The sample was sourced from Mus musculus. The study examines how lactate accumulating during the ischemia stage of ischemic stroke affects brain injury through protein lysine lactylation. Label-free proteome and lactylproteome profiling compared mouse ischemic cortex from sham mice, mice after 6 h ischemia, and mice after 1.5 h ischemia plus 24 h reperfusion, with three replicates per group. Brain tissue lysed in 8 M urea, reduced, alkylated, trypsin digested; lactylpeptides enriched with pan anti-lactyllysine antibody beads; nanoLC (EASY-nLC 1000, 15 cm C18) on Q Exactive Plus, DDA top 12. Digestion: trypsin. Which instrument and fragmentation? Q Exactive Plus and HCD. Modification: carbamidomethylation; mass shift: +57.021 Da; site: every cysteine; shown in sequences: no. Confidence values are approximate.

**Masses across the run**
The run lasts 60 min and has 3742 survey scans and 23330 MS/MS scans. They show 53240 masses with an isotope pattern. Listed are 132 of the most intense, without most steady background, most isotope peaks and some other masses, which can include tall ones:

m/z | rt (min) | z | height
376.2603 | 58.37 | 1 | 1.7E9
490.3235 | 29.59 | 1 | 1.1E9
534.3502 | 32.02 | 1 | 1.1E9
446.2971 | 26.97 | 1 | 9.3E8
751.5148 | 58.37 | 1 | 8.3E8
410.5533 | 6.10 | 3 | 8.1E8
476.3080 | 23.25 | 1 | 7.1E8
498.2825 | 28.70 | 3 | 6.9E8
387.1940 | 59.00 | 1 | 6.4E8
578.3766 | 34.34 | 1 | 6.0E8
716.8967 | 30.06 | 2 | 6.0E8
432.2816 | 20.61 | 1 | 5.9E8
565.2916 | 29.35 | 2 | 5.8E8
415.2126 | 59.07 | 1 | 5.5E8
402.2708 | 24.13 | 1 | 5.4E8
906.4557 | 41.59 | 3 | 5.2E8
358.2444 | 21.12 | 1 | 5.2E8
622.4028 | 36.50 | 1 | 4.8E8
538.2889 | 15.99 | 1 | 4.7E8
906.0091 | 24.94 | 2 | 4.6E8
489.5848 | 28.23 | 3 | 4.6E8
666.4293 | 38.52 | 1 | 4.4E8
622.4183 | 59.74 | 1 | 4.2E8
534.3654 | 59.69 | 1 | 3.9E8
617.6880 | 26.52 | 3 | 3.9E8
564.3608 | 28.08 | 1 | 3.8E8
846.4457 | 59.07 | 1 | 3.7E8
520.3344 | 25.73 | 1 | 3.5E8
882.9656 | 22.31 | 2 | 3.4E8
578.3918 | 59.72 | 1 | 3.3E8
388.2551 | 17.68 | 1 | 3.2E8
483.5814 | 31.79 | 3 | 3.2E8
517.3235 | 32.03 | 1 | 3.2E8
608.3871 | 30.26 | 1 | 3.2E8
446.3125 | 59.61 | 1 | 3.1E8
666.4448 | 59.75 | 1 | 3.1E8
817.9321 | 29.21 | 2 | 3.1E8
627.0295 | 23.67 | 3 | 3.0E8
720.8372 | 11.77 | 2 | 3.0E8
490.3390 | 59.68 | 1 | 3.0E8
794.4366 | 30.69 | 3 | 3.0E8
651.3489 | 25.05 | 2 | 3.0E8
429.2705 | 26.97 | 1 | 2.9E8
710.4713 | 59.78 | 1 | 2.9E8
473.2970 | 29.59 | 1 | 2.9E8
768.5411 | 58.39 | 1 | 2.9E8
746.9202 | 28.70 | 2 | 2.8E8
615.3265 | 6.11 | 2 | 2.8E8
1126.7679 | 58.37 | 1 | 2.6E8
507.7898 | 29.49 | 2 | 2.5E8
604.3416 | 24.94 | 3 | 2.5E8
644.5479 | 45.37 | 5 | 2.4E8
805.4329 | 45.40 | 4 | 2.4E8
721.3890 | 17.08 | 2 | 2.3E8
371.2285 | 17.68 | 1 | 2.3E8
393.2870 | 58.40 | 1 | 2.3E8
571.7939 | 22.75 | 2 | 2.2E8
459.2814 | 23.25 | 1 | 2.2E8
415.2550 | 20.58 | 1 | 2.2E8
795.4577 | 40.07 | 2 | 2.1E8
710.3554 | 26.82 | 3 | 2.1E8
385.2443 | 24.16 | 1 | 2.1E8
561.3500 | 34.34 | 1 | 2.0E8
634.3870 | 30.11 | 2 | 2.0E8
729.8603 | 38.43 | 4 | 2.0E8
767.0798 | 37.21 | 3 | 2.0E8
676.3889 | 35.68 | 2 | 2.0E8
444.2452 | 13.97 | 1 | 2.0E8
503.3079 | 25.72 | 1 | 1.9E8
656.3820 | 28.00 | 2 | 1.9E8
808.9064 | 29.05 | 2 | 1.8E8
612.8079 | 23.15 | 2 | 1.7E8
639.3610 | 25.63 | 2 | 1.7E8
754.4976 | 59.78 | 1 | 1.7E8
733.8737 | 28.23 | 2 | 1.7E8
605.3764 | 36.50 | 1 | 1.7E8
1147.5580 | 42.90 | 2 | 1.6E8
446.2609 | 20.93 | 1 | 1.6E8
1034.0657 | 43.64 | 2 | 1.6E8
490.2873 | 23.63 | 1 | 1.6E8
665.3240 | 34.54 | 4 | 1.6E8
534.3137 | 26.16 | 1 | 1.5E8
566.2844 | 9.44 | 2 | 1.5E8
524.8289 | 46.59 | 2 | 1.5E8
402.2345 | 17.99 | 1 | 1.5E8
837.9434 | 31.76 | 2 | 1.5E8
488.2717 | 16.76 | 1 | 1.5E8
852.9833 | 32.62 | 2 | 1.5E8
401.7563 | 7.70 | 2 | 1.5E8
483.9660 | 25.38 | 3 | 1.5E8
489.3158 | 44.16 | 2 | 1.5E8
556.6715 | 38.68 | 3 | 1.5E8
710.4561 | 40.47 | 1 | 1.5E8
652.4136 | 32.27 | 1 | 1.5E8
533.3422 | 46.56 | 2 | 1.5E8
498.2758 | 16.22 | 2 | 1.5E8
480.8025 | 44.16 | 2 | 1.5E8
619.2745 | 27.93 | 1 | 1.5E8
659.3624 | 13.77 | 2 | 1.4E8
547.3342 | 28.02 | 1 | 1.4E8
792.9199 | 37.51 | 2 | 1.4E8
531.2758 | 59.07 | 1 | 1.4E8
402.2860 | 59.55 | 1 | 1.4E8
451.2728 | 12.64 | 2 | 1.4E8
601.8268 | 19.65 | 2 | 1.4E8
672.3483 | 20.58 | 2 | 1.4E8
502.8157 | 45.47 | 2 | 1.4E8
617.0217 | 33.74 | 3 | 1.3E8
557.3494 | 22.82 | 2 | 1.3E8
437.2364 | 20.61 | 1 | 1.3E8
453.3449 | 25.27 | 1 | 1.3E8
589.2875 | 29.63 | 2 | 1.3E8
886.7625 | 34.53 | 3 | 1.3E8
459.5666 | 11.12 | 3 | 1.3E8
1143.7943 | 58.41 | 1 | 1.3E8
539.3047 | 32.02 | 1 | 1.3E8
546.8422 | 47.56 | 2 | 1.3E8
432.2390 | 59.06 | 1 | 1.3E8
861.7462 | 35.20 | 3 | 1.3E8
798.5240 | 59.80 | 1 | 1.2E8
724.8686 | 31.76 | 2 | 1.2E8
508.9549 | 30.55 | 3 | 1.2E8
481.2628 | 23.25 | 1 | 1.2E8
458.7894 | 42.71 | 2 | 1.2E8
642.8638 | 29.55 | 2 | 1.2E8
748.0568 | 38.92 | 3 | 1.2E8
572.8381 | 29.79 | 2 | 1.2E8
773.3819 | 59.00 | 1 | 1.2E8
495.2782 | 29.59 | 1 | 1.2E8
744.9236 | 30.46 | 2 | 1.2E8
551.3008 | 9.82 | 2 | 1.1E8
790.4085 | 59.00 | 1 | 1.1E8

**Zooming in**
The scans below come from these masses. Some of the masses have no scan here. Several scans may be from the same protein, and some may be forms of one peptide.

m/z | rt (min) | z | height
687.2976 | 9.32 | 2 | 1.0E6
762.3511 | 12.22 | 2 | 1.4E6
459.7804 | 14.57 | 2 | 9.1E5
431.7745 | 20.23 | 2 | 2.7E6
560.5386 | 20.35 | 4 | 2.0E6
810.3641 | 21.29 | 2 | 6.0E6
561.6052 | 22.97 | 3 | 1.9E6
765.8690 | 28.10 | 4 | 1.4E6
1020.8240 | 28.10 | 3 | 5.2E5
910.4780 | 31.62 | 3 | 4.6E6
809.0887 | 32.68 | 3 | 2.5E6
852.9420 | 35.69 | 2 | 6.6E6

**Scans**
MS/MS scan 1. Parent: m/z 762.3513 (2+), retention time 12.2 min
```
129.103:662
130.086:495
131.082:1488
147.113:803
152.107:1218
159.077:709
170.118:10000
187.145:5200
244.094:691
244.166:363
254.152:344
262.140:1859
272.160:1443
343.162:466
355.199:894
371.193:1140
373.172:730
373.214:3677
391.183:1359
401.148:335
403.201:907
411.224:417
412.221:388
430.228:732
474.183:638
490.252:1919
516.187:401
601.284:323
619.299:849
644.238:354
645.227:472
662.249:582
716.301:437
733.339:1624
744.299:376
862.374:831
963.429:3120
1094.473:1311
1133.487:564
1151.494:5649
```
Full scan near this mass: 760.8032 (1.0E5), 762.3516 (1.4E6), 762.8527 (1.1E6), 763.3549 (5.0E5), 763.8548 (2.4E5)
Assignment: SAK[hydroxyisobutyryl]GMTENEVEDK, probability 90%
Assignments: y1-H2O (129.103), y1-NH3 (130.086), a2 (131.082), y1 (147.113), b2 (159.077), int EN (244.094), int K[hydroxyisobutyryl]G-CO (244.166), y2 (262.140), int K[hydroxyisobutyryl]G (272.160), int NEV (343.162), b3-H2O (355.199), y3-H2O (373.172), y3 (391.183), int K[hydroxyisobutyryl]GM (403.201), b4-H2O (412.221), b4 (430.228), int TENE (474.183), y4 (490.252), y5-H2O (601.284), y5 (619.299), y6 (733.339), y7 (862.374), y8 (963.429), y9 (1094.473), y10-H2O (1133.487), y10 (1151.494)

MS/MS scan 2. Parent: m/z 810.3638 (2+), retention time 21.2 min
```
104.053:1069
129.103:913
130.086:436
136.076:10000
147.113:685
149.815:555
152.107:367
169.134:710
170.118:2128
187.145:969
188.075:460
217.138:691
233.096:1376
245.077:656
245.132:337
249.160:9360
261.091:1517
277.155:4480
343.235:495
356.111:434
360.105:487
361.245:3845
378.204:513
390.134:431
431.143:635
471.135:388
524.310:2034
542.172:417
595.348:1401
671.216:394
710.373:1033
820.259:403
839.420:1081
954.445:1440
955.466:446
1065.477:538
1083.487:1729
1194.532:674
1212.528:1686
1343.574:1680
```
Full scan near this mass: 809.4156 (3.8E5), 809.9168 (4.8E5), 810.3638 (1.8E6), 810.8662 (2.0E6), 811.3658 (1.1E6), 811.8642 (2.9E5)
Assignment: YLMEEDEDAYK[hydroxyisobutyryl]K, probability 90%
Assignments: immonium M (104.053), y1-H2O (129.103), y1-NH3 (130.086), immonium Y (136.076), y1 (147.113), int LM-CO (217.138), int ME-CO (233.096), int ED (245.077), int LM (245.132), a2 (249.160), int ME (261.091), b2 (277.155), y2-H2O (343.235), int DED (360.105), y2 (361.245), int YK[hydroxyisobutyryl] (378.204), int MEE (390.134), int DEDA (431.143), y3 (524.310), y4 (595.348), y5 (710.373), y6 (839.420), y7 (954.445), y8-H2O (1065.477), y8 (1083.487), y9 (1212.528), y10 (1343.574)

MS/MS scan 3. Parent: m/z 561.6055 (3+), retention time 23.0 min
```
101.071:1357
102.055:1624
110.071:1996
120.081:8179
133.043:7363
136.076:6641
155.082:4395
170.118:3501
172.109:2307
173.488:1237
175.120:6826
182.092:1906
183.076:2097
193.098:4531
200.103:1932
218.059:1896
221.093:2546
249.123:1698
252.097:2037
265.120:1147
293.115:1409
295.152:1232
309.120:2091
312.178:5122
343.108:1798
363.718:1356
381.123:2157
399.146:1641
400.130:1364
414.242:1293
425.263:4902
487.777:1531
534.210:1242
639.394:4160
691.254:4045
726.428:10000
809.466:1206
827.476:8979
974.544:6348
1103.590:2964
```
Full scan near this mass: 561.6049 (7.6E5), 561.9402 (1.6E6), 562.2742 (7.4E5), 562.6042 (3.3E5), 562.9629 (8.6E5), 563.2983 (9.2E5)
Assignment: QACGYEFTSK[hydroxyisobutyryl]LHR, probability 90%
Assignments: a1 (101.071), immonium E (102.055), immonium H (110.071), immonium F (120.081), immonium C(cam) (133.043), immonium Y (136.076), a2 (172.109), y1 (175.120), b2-H2O (182.092), b2-NH3 (183.076), int GY-CO (193.098), b2 (200.103), int CG (218.059), int GY (221.093), int FT (249.123), int YE-CO (265.120), int YE (293.115), y2-NH3 (295.152), y2 (312.178), b3-NH3 (343.108), y5++ (363.718), int CGY (381.123), b4-H2O (399.146), b4-NH3 (400.130), y6++ (414.242), y3 (425.263), y7++ (487.777), y4 (639.394), b6-H2O (691.254), y5 (726.428), y6-H2O (809.466), y6 (827.476), y7 (974.544), y8 (1103.590)

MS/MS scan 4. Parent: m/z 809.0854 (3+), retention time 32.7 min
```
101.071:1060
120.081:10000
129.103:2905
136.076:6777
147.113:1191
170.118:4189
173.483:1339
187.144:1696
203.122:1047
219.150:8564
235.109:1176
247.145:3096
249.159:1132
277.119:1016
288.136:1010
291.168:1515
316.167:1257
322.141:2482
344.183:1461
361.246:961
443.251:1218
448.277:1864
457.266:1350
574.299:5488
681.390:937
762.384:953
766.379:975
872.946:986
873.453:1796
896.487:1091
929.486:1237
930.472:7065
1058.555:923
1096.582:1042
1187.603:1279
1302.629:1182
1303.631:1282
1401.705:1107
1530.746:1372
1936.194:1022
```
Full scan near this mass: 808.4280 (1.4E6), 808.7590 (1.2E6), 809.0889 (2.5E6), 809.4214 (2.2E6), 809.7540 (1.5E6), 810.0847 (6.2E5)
Assignment: VFSAYIK[hydroxyisobutyryl]EVDEKPASTPWGSK, probability 90%
Assignments: immonium F (120.081), y1-H2O (129.103), immonium Y (136.076), y1 (147.113), a2 (219.150), int FS (235.109), b2 (247.145), y3 (291.168), b3-H2O (316.167), int SAY (322.141), int K[hydroxyisobutyryl]E (344.183), int K[hydroxyisobutyryl]EV (443.251), int IK[hydroxyisobutyryl]E (457.266), y5 (574.299), y7 (762.384), y15++ (872.946), y15++ isotope (873.453), y16++ (929.486), y9 (930.472), y10 (1058.555), y11 (1187.603), y12 (1302.629), y12 isotope (1303.631), y13 (1401.705), y14 (1530.746)

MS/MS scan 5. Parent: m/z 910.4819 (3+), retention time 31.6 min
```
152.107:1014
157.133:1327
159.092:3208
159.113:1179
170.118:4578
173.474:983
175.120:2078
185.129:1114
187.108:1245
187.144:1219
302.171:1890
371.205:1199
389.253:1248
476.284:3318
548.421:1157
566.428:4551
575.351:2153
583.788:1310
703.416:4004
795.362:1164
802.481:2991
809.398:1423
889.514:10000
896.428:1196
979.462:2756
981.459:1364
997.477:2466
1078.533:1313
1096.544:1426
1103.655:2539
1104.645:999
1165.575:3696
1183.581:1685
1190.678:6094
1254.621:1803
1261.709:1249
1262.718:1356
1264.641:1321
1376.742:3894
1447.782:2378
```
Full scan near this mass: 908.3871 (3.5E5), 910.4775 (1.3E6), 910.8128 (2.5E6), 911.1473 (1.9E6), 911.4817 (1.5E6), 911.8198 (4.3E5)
Assignment: LAWVSHDSTVSVADASK[hydroxyisobutyryl]SVQVSTLR, probability 90%
Assignments: a2 (157.133), immonium W (159.092), int VS-CO (159.113), y1 (175.120), b2 (185.129), int VS (187.108), int SK[hydroxyisobutyryl] (302.171), b3 (371.205), y3 (389.253), y4 (476.284), y5 (575.351), y6 (703.416), y7 (802.481), b7 (809.398), y8 (889.514), b8 (896.428), b9-H2O (979.462), b9 (997.477), b10-H2O (1078.533), b10 (1096.544), y9 (1103.655), b11-H2O (1165.575), b11 (1183.581), y10 (1190.678), y11 (1261.709), y11 isotope (1262.718), b12-H2O (1264.641), y12 (1376.742), y13 (1447.782)

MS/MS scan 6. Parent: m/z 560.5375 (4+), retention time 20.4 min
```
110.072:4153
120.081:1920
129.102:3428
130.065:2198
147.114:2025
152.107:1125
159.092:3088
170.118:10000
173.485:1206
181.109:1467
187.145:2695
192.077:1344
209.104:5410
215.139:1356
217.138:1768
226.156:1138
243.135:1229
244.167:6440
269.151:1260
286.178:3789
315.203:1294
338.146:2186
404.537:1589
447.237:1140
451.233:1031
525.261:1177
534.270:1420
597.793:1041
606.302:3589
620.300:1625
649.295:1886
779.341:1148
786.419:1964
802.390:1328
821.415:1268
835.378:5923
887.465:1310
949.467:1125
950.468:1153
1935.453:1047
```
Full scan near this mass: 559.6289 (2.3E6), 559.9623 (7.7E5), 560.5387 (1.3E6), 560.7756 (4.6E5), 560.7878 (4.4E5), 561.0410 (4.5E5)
Assignment: AHELK[hydroxyisobutyryl]EHNGHITGIDWAPK, probability 80%
Assignments: immonium H (110.072), y1-H2O (129.102), y1 (147.114), immonium W (159.092), a2 (181.109), b2 (209.104), y2-H2O (226.156), y2 (244.167), y3 (315.203), b3 (338.146), b4 (451.233), b10++ (620.300), y7 (786.419), y8 (887.465)

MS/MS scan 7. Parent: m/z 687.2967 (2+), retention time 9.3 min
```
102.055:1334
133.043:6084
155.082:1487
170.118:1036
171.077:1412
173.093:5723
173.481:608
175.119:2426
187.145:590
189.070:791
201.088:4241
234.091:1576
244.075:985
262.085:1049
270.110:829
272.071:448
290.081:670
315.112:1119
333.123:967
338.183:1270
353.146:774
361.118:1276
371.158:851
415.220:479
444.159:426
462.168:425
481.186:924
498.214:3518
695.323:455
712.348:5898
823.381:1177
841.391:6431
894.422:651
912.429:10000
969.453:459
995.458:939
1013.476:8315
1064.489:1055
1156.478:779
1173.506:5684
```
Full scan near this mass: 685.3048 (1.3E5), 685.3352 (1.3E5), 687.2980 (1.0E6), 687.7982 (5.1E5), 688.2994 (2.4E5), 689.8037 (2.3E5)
Assignment: AECTAEK[hydroxyisobutyryl]CYR, probability 90%
Assignments: immonium E (102.055), immonium C(cam) (133.043), a2 (173.093), y1 (175.119), b2 (201.088), int CT-CO (234.091), int CT-H2O (244.075), int CT (262.085), int EC-H2O (272.071), int EC (290.081), a3 (333.123), y2 (338.183), b3 (361.118), int AEK[hydroxyisobutyryl] (415.220), b4-H2O (444.159), b4 (462.168), y3-NH3 (481.186), y3 (498.214), y4-NH3 (695.323), y4 (712.348), y5-H2O (823.381), y5 (841.391), y6-H2O (894.422), y6 (912.429), y7-H2O (995.458), y7 (1013.476), y8-NH3 (1156.478), y8 (1173.506)

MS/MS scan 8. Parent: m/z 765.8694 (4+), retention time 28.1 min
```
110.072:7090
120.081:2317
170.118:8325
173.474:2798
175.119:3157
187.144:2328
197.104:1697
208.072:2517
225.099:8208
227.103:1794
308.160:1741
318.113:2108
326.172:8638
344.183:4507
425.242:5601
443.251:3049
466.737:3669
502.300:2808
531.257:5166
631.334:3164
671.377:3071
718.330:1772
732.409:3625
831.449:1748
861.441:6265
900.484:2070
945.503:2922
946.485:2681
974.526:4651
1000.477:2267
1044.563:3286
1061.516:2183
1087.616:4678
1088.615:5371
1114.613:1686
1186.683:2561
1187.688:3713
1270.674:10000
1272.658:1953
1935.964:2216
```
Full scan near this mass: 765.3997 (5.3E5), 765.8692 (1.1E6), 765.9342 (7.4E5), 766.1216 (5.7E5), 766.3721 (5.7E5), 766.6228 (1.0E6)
Assignment: SHLNHEK[hydroxyisobutyryl]EMFAQDHPEVNSLEEVVR, probability 90%
Assignments: immonium H (110.072), immonium F (120.081), y1 (175.119), a2 (197.104), b2 (225.099), int PE (227.103), int PEV-H2O (308.160), int PEV (326.172), int EK[hydroxyisobutyryl] (344.183), b7++ (466.737), y4 (502.300), b8++ (531.257), y5 (631.334), b6 (718.330), y7 (831.449), y15++ (861.441), y8 (945.503), y17++ (1000.477), y9 (1044.563), b8 (1061.516), y11 (1270.674)

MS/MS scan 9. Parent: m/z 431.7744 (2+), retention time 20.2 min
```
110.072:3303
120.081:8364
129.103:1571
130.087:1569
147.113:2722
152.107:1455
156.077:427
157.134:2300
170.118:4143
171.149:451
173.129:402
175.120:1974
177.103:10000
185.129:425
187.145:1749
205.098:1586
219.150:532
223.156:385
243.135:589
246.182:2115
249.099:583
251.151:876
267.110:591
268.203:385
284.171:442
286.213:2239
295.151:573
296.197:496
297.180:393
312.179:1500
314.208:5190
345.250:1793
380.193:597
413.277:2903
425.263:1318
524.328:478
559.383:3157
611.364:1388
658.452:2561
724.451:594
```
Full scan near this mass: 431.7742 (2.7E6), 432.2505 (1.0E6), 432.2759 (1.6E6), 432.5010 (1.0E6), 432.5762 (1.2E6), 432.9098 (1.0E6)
Assignment: GFVK[hydroxyisobutyryl]VVK, probability 90%
Assignments: immonium F (120.081), y1-H2O (129.103), y1-NH3 (130.087), y1 (147.113), a2 (177.103), b2 (205.098), y2 (246.182), int VK[hydroxyisobutyryl]-CO (286.213), int VK[hydroxyisobutyryl] (314.208), y3 (345.250), int VK[hydroxyisobutyryl]V (413.277), y4 (559.383), y5 (658.452)

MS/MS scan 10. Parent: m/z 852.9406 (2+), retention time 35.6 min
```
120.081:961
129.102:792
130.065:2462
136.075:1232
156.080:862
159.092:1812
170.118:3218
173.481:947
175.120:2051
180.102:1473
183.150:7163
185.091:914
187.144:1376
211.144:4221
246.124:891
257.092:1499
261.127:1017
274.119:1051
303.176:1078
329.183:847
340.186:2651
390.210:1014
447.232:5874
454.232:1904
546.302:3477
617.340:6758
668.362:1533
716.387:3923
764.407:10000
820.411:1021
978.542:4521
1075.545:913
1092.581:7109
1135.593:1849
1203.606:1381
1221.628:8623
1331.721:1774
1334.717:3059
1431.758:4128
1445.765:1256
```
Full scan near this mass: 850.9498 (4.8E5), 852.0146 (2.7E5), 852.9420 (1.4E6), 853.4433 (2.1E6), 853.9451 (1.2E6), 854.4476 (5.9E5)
Assignment: WSPLENK[hydroxyisobutyryl]FAVGSGAR, probability 90%
Assignments: immonium F (120.081), immonium W (159.092), y1 (175.120), int PL-CO (183.150), int SP (185.091), int PL (211.144), a2 (246.124), b2 (274.119), y3 (303.176), int NK[hydroxyisobutyryl] (329.183), int PLE (340.186), y4 (390.210), y5 (447.232), int PLEN (454.232), y6 (546.302), y7 (617.340), int PLENK[hydroxyisobutyryl] (668.362), y13++ (716.387), y8 (764.407), y9 (978.542), y10-NH3 (1075.545), y10 (1092.581), y11-H2O (1203.606), y11 (1221.628), y12 (1334.717), y13 (1431.758)

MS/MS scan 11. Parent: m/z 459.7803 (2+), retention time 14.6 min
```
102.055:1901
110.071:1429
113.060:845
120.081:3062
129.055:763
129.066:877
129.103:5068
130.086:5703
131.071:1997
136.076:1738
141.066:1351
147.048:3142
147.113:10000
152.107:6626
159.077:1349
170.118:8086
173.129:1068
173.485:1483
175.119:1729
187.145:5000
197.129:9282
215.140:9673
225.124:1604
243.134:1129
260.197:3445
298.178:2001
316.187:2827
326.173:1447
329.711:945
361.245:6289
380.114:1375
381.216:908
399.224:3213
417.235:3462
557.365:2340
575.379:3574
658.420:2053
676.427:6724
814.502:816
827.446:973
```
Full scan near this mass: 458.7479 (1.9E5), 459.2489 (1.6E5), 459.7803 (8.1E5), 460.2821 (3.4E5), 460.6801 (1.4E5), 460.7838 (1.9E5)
Assignment: ELTK[hydroxyisobutyryl]TIK, probability 90%
Assignments: a1 (102.055), y1-H2O (129.103), y1-NH3 (130.086), y1 (147.113), a2 (215.140), b2-H2O (225.124), b2 (243.134), y2 (260.197), a3 (316.187), b3-H2O (326.173), y5-H2O++ (329.711), y3 (361.245), int TK[hydroxyisobutyryl]T-H2O (399.224), int TK[hydroxyisobutyryl]T (417.235), y4-H2O (557.365), y4 (575.379), y5-H2O (658.420), y5 (676.427)

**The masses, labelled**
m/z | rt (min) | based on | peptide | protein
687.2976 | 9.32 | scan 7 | AECTAEK[hydroxyisobutyryl]CYR | Me3
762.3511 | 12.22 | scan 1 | SAK[hydroxyisobutyryl]GMTENEVEDK | Cul2
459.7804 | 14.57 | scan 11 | ELTK[hydroxyisobutyryl]TIK | Cul2
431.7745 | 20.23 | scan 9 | GFVK[hydroxyisobutyryl]VVK | Rpl5
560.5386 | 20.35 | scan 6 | AHELK[hydroxyisobutyryl]EHNGHITGIDWAPK (uncertain) | Arpc1a, if the peptide is right
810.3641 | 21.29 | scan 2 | YLMEEDEDAYK[hydroxyisobutyryl]K | Rpl5
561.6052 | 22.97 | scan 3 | QACGYEFTSK[hydroxyisobutyryl]LHR | Cul2
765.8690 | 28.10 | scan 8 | SHLNHEK[hydroxyisobutyryl]EMFAQDHPEVNSLEEVVR | Me3
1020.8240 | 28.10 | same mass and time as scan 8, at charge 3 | SHLNHEK[hydroxyisobutyryl]EMFAQDHPEVNSLEEVVR | Me3
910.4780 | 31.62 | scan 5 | LAWVSHDSTVSVADASK[hydroxyisobutyryl]SVQVSTLR | Arpc1a
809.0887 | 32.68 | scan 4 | VFSAYIK[hydroxyisobutyryl]EVDEKPASTPWGSK | Arpc1a
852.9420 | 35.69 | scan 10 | WSPLENK[hydroxyisobutyryl]FAVGSGAR | Arpc1a

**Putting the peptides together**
- Scans 1, 3 and 11: 3 peptides of Cullin-2 (Cul2, Q9D4H8). These scans cover residues 402-414, 463-475 and 609-615 of its 745 residues.
- Scans 2 and 9: 2 peptides of Large ribosomal subunit protein uL18 (Rpl5, P47962). These scans cover residues 2-8 and 210-221 of its 297 residues.
- Scans 4, 5 and 10: 3 peptides of Actin-related protein 2/3 complex subunit 1A (Arpc1a, Q9R0Q6). These scans cover residues 104-118, 168-188 and 219-243 of its 370 residues. Scan 6 may belong here too.
- Scans 7 and 8: 2 peptides of NADP-dependent malic enzyme, mitochondrial (Me3, Q8BMF3). These scans cover residues 380-404 and 448-457 of its 604 residues.